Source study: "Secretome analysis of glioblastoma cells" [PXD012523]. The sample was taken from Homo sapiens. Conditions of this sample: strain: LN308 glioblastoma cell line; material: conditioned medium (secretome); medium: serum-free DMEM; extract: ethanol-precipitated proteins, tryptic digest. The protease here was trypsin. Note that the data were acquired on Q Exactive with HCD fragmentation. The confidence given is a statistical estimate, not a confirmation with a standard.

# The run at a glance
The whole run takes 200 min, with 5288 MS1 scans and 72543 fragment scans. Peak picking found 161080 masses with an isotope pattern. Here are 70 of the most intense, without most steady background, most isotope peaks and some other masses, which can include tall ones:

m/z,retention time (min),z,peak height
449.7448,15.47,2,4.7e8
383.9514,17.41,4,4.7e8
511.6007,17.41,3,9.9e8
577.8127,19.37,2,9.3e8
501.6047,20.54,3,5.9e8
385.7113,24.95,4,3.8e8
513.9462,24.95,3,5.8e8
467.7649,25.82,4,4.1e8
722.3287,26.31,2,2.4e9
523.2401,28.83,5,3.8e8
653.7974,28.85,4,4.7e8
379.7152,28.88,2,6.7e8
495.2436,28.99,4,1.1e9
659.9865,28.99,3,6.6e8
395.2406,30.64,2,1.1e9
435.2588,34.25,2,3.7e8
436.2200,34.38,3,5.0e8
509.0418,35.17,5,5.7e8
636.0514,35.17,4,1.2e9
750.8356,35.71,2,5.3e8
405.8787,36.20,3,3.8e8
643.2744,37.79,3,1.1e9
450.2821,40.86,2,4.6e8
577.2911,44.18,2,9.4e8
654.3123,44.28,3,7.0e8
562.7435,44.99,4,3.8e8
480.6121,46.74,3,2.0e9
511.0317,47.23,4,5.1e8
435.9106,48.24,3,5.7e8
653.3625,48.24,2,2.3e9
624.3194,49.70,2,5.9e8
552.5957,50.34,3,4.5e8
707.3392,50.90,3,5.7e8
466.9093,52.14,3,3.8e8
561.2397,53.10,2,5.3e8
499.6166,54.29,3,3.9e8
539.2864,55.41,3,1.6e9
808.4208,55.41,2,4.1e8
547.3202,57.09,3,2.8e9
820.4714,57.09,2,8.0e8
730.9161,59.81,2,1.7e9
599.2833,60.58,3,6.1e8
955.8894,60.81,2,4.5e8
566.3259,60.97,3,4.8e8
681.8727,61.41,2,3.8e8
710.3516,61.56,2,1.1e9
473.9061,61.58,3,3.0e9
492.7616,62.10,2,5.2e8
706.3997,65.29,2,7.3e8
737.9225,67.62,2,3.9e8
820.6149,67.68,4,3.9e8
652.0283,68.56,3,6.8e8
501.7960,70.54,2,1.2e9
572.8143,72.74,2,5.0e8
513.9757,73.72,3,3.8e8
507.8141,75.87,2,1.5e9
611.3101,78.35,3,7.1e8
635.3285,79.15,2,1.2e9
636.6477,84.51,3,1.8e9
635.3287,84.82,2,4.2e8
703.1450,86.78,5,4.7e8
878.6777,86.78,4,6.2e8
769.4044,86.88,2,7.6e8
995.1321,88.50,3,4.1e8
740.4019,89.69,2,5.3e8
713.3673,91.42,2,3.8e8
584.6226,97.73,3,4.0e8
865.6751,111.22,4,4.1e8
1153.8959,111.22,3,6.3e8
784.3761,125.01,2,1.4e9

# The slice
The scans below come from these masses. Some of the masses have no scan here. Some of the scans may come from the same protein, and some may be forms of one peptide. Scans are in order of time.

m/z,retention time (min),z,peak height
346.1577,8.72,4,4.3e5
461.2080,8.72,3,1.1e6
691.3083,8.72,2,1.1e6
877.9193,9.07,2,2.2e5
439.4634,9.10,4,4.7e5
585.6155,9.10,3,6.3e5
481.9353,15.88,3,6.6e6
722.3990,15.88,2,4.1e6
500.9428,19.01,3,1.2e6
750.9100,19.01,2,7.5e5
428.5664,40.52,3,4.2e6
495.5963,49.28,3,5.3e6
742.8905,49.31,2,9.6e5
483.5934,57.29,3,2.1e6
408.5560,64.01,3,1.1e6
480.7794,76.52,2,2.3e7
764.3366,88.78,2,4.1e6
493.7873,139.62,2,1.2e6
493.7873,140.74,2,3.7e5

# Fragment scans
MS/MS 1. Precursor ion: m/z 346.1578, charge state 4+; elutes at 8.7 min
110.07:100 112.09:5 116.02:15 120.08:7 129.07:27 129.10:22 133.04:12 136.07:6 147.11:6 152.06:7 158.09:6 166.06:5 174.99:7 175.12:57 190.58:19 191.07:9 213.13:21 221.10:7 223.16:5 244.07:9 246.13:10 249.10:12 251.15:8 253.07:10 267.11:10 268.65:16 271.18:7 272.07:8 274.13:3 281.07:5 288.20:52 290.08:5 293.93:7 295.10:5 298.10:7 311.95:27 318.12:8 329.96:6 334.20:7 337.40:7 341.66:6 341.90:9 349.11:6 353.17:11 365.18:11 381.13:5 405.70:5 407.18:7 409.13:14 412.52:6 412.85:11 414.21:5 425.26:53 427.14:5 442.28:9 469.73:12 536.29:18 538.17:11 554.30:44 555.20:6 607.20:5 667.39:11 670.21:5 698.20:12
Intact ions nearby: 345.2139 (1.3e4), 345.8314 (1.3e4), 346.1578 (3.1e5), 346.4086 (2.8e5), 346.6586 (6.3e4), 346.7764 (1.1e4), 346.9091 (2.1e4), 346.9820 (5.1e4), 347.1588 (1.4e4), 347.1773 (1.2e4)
Putative IDs: {"QC(cam)HEC(cam)IEHIR": 0.99}
Source protein: Probable serine carboxypeptidase CPVL (CPVL, Q9H3G5)
Ion assignments:
imm(H): 110.07
imm(R-NH3): 112.09
imm(C(cam)): 133.04
y1-NH3+: 158.09
y1+: 175.12
y3++: 213.13
int(HI-CO): 223.16
int(HE-H2O): 249.10
int(HI): 251.15
int(HE): 267.11
y4-H2O++: 268.65
y2-NH3+: 271.18
b2-NH3+: 272.07
y2+: 288.20
int(EC(cam)): 290.08
int(C(cam)H): 298.10
y5++: 334.20
prec-H2O++++: 341.66
prec-NH3++++: 341.90
b5-H2O++: 349.11
y8+++: 365.18
b3-NH3+: 409.13
y6++: 414.21
y3+: 425.26
int(C(cam)HE): 427.14
y7-H2O++: 469.73
y4-H2O+: 536.29
b4-NH3+: 538.17
y4+: 554.30
b4+: 555.20
y5+: 667.39
b5-NH3+: 698.20

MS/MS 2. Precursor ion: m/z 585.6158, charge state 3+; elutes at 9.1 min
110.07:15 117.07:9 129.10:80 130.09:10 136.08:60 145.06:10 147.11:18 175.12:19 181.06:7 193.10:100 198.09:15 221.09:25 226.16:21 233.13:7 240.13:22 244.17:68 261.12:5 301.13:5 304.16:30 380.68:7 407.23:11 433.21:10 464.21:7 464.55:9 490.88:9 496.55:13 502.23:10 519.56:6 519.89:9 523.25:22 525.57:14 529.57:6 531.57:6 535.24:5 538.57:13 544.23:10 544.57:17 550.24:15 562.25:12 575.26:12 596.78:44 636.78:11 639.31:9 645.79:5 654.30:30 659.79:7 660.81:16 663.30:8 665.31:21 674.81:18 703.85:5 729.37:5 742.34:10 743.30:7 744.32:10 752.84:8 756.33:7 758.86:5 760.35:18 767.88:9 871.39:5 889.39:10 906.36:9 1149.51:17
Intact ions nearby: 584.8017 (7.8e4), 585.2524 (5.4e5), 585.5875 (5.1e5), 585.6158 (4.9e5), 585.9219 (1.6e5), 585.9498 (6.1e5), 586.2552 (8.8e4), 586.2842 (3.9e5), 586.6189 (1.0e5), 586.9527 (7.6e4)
Putative IDs: {"GYEKKPYC(cam)NAHYPK": 0.99}
Source protein: LIM and SH3 domain protein 1 (LASP1, Q14847) (or a close relative)
Ion assignments:
imm(H): 110.07
y1-H2O+: 129.10
y1-NH3+: 130.09
imm(Y): 136.08
y1+: 147.11
a2+: 193.10
b2+: 221.09
y2-H2O+: 226.16
y2+: 244.17
y3+: 407.23
b9-NH3++: 562.25
y9++: 575.26
y10++: 639.31
b11++: 674.81
y6+: 729.37
b12++: 756.33
y12++: 767.88
y7+: 889.39
y9+: 1149.51

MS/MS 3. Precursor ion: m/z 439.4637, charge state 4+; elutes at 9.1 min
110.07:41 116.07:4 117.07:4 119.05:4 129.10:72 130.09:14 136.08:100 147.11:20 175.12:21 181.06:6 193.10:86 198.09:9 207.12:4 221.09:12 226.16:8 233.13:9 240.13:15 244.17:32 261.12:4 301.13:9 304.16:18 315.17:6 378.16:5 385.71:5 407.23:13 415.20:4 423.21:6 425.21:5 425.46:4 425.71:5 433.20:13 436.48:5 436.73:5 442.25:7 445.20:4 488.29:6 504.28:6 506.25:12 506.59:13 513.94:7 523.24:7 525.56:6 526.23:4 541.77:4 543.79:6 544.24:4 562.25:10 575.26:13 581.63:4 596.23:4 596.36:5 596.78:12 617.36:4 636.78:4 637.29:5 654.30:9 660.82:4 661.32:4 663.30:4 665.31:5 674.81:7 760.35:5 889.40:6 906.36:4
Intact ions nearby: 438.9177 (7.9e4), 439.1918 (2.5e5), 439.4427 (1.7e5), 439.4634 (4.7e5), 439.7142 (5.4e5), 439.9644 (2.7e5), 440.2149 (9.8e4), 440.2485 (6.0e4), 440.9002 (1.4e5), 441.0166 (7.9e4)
The same neutral mass as scan 2, at another charge and at about the same time. Shared peaks include that scan's b2+, b11++, y1+, y2+, y3+, y7+ and y9++.
Putative IDs: {"GYEKKPYC(cam)NAHYPK": 0.90}
Source protein: LIM and SH3 domain protein 1 (LASP1, Q14847) (or a close relative)
Ion assignments:
imm(H): 110.07
y1-H2O+: 129.10
y1-NH3+: 130.09
imm(Y): 136.08
y1+: 147.11
a2+: 193.10
b2+: 221.09
y2-H2O+: 226.16
int(PY-CO): 233.13
y2+: 244.17
int(PY): 261.12
int(HY): 301.13
y3+: 407.23
b7-NH3++: 425.21
b7-NH3++ isotope: 425.71
y7++: 445.20
b9-NH3++: 562.25
y9++: 575.26
b11++: 674.81
y7+: 889.40

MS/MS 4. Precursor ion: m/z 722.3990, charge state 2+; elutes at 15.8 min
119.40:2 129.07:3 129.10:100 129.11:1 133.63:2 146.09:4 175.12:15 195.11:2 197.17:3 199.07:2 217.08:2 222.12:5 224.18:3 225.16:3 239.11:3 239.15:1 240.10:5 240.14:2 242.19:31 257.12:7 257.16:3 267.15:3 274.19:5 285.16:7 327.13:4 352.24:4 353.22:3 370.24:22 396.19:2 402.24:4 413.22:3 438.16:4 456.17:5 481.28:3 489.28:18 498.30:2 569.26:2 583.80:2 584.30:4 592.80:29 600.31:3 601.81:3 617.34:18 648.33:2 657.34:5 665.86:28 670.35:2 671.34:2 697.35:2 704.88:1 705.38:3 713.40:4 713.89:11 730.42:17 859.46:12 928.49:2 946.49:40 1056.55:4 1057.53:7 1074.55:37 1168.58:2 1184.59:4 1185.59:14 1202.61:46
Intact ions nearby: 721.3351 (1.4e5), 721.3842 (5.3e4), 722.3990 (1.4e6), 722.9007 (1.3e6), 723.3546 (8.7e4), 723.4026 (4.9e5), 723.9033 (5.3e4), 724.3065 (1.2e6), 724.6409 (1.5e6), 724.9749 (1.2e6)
Putative IDs: {"LKQQSELQSQVR": 0.99}
Source protein: LIM and SH3 domain protein 1 (LASP1, Q14847)
Ion assignments:
imm(R): 129.11
y1+: 175.12
int(SE-H2O): 199.07
int(SE): 217.08
b2-H2O+: 224.18
b2-NH3+: 225.16
b2+: 242.19
int(QQ): 257.12
y2-NH3+: 257.16
y2+: 274.19
b3-H2O+: 352.24
b3-NH3+: 353.22
b3+: 370.24
y3+: 402.24
b4-NH3+: 481.28
y4+: 489.28
b4+: 498.30
y10-H2O++: 592.80
y5-NH3+: 600.31
y10++: 601.81
y5+: 617.34
y11-NH3++: 657.34
y11++: 665.86
b6-NH3+: 697.35
prec-H2O++: 713.40
prec-NH3++: 713.89
y6+: 730.42
y7+: 859.46
y8-H2O+: 928.49
y8+: 946.49
y9-H2O+: 1056.55
y9-NH3+: 1057.53
y9+: 1074.55
y10-H2O+: 1184.59
y10-NH3+: 1185.59
y10+: 1202.61

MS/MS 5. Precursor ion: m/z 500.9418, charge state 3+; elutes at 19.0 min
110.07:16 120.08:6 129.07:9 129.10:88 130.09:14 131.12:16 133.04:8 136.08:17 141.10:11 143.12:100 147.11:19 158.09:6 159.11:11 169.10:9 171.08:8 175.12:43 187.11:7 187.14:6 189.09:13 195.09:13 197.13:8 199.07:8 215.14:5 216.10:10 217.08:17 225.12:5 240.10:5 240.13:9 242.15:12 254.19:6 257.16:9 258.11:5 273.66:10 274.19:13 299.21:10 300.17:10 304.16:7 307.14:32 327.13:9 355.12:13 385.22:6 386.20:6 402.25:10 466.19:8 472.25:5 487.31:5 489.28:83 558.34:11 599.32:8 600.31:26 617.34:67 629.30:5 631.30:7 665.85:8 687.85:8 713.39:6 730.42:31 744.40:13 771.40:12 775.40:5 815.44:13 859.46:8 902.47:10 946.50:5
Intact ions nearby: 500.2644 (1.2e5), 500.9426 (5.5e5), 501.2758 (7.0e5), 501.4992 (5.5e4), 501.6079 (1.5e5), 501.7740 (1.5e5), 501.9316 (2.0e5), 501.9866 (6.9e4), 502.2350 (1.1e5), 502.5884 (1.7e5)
Against scan 4, this peptide measures about 57.02 Da heavier. The peaks in common include that scan's y2+, y3+, y4+, y5+, y6+, y7+, y8+ and y11++. Moved by the same mass: that scan's b2+ to 299.21.
Putative IDs: {"(cam)-LKQQSELQSQVR": 0.85}
Source protein: LIM and SH3 domain protein 1 (LASP1, Q14847)
Ion assignments:
b2-H2O++: 141.10
a1+: 143.12
y1-NH3+: 158.09
y1+: 175.12
int(SE-CO): 189.09
int(SE-H2O): 199.07
int(QS): 216.10
int(SE): 217.08
int(LQ): 242.15
y2-NH3+: 257.16
y2+: 274.19
b2+: 299.21
y5-H2O++: 300.17
y3-NH3+: 385.22
b6++: 386.20
y3+: 402.25
y4-NH3+: 472.25
y4+: 489.28
y5-H2O+: 599.32
y5-NH3+: 600.31
y5+: 617.34
y11++: 665.85
y6-NH3+: 713.39
y6+: 730.42
b6+: 771.40
y7+: 859.46
y8+: 946.50

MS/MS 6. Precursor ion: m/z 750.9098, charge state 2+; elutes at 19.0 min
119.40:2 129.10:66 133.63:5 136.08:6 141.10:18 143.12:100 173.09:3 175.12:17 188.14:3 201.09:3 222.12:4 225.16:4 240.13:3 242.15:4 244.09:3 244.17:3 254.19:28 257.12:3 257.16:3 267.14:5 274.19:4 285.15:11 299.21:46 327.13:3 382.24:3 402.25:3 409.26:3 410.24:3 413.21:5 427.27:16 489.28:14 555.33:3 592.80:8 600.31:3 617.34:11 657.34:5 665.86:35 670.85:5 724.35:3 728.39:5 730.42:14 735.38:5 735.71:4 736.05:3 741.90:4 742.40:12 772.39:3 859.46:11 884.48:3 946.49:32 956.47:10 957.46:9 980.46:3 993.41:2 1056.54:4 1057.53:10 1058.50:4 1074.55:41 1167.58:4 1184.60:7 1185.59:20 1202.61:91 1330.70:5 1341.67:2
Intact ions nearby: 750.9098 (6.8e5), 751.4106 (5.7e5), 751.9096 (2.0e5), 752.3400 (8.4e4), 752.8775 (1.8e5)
Same neutral mass as scan 5, in a different charge state and at about the same time. The peaks in common include that scan's y2+, y3+, y4+, y5+, y6+, y7+, y8+ and y11++.
Putative IDs: {"(cam)-LKQQSELQSQVR": 0.85}
Source protein: LIM and SH3 domain protein 1 (LASP1, Q14847)
Ion assignments:
a1+: 143.12
y1+: 175.12
int(LQ): 242.15
int(QQ): 257.12
y2-NH3+: 257.16
y2+: 274.19
b2+: 299.21
y3+: 402.25
b3-H2O+: 409.26
b3-NH3+: 410.24
b3+: 427.27
y4+: 489.28
b4+: 555.33
y10-H2O++: 592.80
y5-NH3+: 600.31
y5+: 617.34
y11-NH3++: 657.34
y11++: 665.86
y6+: 730.42
prec-H2O++: 741.90
prec-NH3++: 742.40
y7+: 859.46
b7+: 884.48
y8+: 946.49
y9-H2O+: 1056.54
y9-NH3+: 1057.53
y9+: 1074.55
y10-H2O+: 1184.60
y10-NH3+: 1185.59
y10+: 1202.61
y11+: 1330.70

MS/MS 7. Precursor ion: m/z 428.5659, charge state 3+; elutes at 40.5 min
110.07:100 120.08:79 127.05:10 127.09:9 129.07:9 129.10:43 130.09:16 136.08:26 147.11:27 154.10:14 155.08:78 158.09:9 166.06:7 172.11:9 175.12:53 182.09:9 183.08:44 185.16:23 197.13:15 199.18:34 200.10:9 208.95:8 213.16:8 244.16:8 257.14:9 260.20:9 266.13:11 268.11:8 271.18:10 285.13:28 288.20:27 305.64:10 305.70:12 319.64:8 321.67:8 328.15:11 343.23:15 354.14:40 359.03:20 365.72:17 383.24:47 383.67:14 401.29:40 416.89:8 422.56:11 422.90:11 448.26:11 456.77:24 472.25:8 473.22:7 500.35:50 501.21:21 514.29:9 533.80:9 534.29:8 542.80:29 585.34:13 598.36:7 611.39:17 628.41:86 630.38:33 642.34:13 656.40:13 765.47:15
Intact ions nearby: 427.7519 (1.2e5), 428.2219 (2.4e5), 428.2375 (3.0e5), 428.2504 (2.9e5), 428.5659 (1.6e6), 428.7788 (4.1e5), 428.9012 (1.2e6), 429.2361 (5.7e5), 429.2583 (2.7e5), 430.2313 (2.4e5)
Putative IDs: {"QAGDFHQVIIR": 0.99}
Source protein: Probable serine carboxypeptidase CPVL (CPVL, Q9H3G5)
Ion assignments:
imm(H): 110.07
imm(F): 120.08
int(AG): 129.07
y1-NH3+: 158.09
a2+: 172.11
y1+: 175.12
b2-H2O+: 182.09
b2-NH3+: 183.08
int(VI-CO): 185.16
b2+: 200.10
int(VI): 213.16
int(FH-CO): 257.14
int(HQ): 266.13
y2-NH3+: 271.18
int(FH): 285.13
y2+: 288.20
b6-H2O++: 319.64
b4-H2O+: 354.14
y6++: 383.24
b7-H2O++: 383.67
y3+: 401.29
prec-H2O+++: 422.56
prec-H2O+++ isotope: 422.90
y7-NH3++: 448.26
y7++: 456.77
y4+: 500.35
b5-H2O+: 501.21
y8++: 514.29
y9-H2O++: 533.80
y9-NH3++: 534.29
y9++: 542.80
y5-NH3+: 611.39
y5+: 628.41
y6+: 765.47

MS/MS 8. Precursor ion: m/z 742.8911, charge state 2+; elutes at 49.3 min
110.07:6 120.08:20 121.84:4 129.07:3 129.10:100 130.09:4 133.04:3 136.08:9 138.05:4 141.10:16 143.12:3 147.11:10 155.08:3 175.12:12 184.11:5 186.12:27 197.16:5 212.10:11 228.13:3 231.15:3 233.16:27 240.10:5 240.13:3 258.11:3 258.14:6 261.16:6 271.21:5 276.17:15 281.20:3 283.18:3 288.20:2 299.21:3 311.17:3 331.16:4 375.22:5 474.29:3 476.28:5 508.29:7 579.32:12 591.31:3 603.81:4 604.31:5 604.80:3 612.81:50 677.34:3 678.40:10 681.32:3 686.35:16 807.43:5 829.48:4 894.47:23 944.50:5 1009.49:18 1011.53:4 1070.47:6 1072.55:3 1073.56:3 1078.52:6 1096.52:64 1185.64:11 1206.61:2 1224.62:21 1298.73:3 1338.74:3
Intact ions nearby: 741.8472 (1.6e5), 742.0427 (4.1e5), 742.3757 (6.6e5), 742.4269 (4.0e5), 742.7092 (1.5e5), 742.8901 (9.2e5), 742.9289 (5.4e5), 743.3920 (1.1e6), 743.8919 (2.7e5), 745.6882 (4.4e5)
Putative IDs: {"IFKSDSEVAGYIR": 0.99}
Source protein: Probable serine carboxypeptidase CPVL (CPVL, Q9H3G5)
Ion assignments:
imm(F): 120.08
int(AG): 129.07
imm(Y): 136.08
y1+: 175.12
int(VAG): 228.13
a2+: 233.16
b2+: 261.16
y2+: 288.20
b6-NH3++: 331.16
b4+: 476.28
y4+: 508.29
y5+: 579.32
b5+: 591.31
y11-H2O++: 603.81
y11-H2O++ isotope: 604.31
y11++: 612.81
y12-H2O++: 677.34
y6+: 678.40
y12++: 686.35
y7+: 807.43
y8+: 894.47
y9+: 1009.49
y10-H2O+: 1078.52
y10+: 1096.52
y11-H2O+: 1206.61
y11+: 1224.62

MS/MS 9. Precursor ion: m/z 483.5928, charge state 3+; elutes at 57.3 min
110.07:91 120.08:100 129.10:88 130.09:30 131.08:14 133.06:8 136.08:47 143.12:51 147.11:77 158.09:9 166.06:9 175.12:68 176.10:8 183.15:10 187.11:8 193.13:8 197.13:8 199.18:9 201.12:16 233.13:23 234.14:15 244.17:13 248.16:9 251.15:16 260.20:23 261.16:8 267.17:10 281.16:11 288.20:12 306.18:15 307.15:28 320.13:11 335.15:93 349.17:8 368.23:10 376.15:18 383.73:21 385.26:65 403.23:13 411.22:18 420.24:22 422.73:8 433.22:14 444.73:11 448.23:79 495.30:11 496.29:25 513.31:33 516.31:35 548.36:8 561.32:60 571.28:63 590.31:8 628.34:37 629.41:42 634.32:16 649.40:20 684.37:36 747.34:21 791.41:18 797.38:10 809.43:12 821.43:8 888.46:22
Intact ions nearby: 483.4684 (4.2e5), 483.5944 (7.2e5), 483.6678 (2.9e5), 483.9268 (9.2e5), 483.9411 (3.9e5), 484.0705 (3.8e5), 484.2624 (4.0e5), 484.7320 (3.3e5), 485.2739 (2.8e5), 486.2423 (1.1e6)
Putative IDs: {"(+26)-GGGHILPYDQPLR": 0.85}
Source protein: Probable serine carboxypeptidase CPVL (CPVL, Q9H3G5)
Ion assignments:
imm(H): 110.07
imm(Y): 136.08
y1-NH3+: 158.09
y1+: 175.12
y3++: 193.13
int(HI): 251.15
b6++: 281.16
y2+: 288.20
a4+: 307.15
b4+: 335.15
y3-NH3+: 368.23
int(PYD): 376.15
y3+: 385.26
b8++: 411.22
a5+: 420.24
y7++: 444.73
b5+: 448.23
y4-H2O+: 495.30
y4-NH3+: 496.29
y4+: 513.31
b6+: 561.32
y5+: 628.34
y6+: 791.41
b8+: 821.43
y7+: 888.46

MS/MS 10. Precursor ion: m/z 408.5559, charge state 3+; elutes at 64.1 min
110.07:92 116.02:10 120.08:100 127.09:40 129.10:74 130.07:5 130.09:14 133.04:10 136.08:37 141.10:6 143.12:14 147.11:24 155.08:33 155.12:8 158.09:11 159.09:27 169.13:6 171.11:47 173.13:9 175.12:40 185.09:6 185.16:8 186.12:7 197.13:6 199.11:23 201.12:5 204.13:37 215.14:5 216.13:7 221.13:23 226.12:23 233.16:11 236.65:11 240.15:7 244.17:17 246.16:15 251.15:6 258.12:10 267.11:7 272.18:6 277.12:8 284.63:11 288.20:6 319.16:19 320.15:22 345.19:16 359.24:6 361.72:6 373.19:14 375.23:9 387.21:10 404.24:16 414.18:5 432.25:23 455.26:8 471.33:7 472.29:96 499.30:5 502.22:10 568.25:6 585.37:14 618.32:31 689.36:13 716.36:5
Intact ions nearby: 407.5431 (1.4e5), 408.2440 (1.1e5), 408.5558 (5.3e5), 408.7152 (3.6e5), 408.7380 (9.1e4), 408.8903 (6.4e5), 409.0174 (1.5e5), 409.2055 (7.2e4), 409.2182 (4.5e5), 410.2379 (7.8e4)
Putative IDs: {"(+26)-AGAFEHLPSLR": 0.90}
Source protein: Trophoblast glycoprotein (TPBG, Q13641)
Ion assignments:
imm(H): 110.07
imm(F): 120.08
a2+: 127.09
b2+: 155.08
y1-NH3+: 158.09
int(SL-CO): 173.13
y1+: 175.12
int(PS): 185.09
int(SL): 201.12
b3+: 226.12
y4++: 236.65
int(HL): 251.15
int(EH): 267.11
int(FE): 277.12
y2+: 288.20
b6++: 320.15
a4+: 345.19
y6++: 361.72
b4+: 373.19
y3+: 375.23
int(FEH): 414.18
y4-NH3+: 455.26
y4+: 472.29
b5+: 502.22
y5+: 585.37

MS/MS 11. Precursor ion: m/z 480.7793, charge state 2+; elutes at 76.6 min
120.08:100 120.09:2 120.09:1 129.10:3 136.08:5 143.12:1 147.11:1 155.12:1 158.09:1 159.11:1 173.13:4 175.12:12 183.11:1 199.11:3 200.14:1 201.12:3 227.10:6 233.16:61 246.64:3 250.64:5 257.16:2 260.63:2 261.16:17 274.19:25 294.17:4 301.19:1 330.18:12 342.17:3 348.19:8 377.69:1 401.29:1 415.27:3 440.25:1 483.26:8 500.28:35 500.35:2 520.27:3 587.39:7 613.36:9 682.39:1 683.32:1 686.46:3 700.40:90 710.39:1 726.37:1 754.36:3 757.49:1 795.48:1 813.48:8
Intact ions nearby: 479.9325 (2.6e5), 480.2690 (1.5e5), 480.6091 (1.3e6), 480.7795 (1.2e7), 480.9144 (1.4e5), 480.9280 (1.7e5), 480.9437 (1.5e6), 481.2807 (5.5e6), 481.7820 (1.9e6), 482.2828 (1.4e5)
Putative IDs: {"FLSLPEVR": 0.99}
Source protein: Probable serine carboxypeptidase CPVL (CPVL, Q9H3G5)
Ion assignments:
imm(F): 120.08
y1-NH3+: 158.09
int(LS-CO): 173.13
y1+: 175.12
int(LS-H2O): 183.11
int(PE-CO): 199.11
int(LS): 201.12
int(PE): 227.10
a2+: 233.16
y4++: 250.64
y2-NH3+: 257.16
b2+: 261.16
y2+: 274.19
b3-H2O+: 330.18
b3+: 348.19
y4-NH3+: 483.26
y4+: 500.28
y5+: 613.36
y6-H2O+: 682.39
y6+: 700.40
y7-H2O+: 795.48
y7+: 813.48

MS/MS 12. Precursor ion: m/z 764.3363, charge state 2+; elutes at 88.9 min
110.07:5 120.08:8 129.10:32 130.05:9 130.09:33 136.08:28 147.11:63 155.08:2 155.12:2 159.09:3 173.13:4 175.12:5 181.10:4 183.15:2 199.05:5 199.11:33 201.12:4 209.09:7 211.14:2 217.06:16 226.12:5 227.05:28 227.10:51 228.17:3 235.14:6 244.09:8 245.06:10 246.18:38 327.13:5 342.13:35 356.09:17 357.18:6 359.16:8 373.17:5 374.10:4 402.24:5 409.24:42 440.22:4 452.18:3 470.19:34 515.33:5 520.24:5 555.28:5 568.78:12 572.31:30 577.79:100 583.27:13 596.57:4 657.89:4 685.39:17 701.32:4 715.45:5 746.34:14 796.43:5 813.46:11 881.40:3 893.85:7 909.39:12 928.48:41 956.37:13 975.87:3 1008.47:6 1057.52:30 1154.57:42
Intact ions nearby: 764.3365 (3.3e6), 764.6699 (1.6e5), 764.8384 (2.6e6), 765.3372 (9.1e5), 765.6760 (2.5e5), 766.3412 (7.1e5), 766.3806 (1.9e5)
Putative IDs: {"C(pyrocam)TEPEDQLYYVK": 0.75}
Source protein: Probable serine carboxypeptidase CPVL (CPVL, Q9H3G5), if the peptide is right
Ion assignments:
y1-H2O+: 129.10
y1-NH3+: 130.09
imm(Y): 136.08
y1+: 147.11
int(EP-CO): 199.11
int(EP-H2O): 209.09
a2+: 217.06
b2-H2O+: 227.05
int(EP): 227.10
y2-H2O+: 228.17
int(DQ): 244.09
b2+: 245.06
y2+: 246.18
int(YY): 327.13
int(PED): 342.13
b3-H2O+: 356.09
int(DQL): 357.18
b3+: 374.10
y3+: 409.24
int(LYY): 440.22
int(PEDQ): 470.19
int(DQLY): 520.24
y4-NH3+: 555.28
y9-H2O++: 568.78
y4+: 572.31
y9++: 577.79
int(PEDQL): 583.27
y5+: 685.39
int(PEDQLY): 746.34
y6-NH3+: 796.43
y6+: 813.46
y7+: 928.48
b8+: 956.37
y8+: 1057.52
y9+: 1154.57

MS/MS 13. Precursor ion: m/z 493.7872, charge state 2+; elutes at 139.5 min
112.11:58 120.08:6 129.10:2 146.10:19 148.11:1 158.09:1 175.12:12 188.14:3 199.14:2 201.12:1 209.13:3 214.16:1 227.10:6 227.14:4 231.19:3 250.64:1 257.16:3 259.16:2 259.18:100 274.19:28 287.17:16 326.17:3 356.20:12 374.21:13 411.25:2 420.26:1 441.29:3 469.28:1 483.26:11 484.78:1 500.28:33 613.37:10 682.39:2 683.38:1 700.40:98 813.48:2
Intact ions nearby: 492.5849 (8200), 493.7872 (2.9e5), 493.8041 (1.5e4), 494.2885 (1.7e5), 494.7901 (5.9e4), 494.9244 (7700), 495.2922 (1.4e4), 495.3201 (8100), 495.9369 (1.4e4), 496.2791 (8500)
Against scan 11, the neutral mass is about 26.02 Da heavier. Shared peaks include that scan's y1+, y2+, y4+, y4++, y5+, y6+ and y7+. Moved by the same mass: scan 11's b2+ to 287.17, b3+ to 374.21.
Putative IDs: {"(+26)-FLSLPEVR": 0.85}
Source protein: Probable serine carboxypeptidase CPVL (CPVL, Q9H3G5)
Ion assignments:
imm(F): 120.08
a1+: 146.10
y1-NH3+: 158.09
y1+: 175.12
int(LS): 201.12
int(PE): 227.10
y4++: 250.64
y2-NH3+: 257.16
a2+: 259.18
y2+: 274.19
b2+: 287.17
int(PEV): 326.17
b3-H2O+: 356.20
b3+: 374.21
b4-H2O+: 469.28
y4-NH3+: 483.26
prec-H2O++: 484.78
y4+: 500.28
y5+: 613.37
y6-H2O+: 682.39
y6-NH3+: 683.38
y6+: 700.40
y7+: 813.48

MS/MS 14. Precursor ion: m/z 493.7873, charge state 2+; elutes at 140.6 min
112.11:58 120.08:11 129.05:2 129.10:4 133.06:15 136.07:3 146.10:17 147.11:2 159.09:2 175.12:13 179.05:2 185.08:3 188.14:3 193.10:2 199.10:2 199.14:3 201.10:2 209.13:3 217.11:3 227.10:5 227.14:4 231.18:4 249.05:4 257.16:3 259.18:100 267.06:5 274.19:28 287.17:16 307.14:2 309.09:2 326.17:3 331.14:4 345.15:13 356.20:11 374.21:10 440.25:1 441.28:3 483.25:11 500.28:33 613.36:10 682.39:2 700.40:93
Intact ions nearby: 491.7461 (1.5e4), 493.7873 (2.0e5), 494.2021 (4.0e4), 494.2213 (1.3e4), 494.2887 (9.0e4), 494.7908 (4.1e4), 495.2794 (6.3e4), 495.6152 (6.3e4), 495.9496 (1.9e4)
The same precursor as scan 13. The peaks in common include scan 13's b2+, b3+, y1+, y2+, y4+, y5+ and y6+.
Putative IDs: {"(+26)-FLSLPEVR": 0.80}
Source protein: Probable serine carboxypeptidase CPVL (CPVL, Q9H3G5), if the peptide is right
Ion assignments:
imm(F): 120.08
a1+: 146.10
y1+: 175.12
int(PE): 227.10
y2-NH3+: 257.16
a2+: 259.18
y2+: 274.19
b2+: 287.17
int(PEV): 326.17
b3-H2O+: 356.20
b3+: 374.21
y4-NH3+: 483.25
y4+: 500.28
y5+: 613.36
y6-H2O+: 682.39
y6+: 700.40

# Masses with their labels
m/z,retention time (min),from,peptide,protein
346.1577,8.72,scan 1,QC(cam)HEC(cam)IEHIR,CPVL
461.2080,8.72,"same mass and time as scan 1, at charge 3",QC(cam)HEC(cam)IEHIR,CPVL
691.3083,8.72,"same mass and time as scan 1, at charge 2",QC(cam)HEC(cam)IEHIR,CPVL
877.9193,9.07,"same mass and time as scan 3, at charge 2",GYEKKPYC(cam)NAHYPK,LASP1 (or a close relative)
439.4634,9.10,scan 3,GYEKKPYC(cam)NAHYPK,LASP1 (or a close relative)
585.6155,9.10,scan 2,GYEKKPYC(cam)NAHYPK,LASP1 (or a close relative)
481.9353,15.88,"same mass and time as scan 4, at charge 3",LKQQSELQSQVR,LASP1
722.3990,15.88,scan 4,LKQQSELQSQVR,LASP1
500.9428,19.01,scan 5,(cam)-LKQQSELQSQVR,LASP1
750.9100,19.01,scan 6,(cam)-LKQQSELQSQVR,LASP1
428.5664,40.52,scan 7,QAGDFHQVIIR,CPVL
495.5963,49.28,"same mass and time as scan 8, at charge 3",IFKSDSEVAGYIR,CPVL
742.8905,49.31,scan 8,IFKSDSEVAGYIR,CPVL
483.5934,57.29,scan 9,(+26)-GGGHILPYDQPLR,CPVL
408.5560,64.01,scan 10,(+26)-AGAFEHLPSLR,TPBG
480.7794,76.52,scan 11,FLSLPEVR,CPVL
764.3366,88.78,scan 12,C(pyrocam)TEPEDQLYYVK (uncertain),"CPVL, if the peptide is right"
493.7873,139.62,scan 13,(+26)-FLSLPEVR,CPVL
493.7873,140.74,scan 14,(+26)-FLSLPEVR (uncertain),"CPVL, if the peptide is right"

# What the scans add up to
- Scans 1, 7, 8, 9, 11 and 13: 5 peptides of Probable serine carboxypeptidase CPVL (CPVL, Q9H3G5). These scans cover residues 270-279, 332-339 and 421-457 of its 476 residues. Scans 12 and 14 may belong here too.
- Scans 2, 3, 4, 5 and 6: 2 peptides of LIM and SH3 domain protein 1 (LASP1, Q14847). These scans cover residues 46-59 and 74-85 of its 261 residues. 1 of the peptides could also come from a close relative.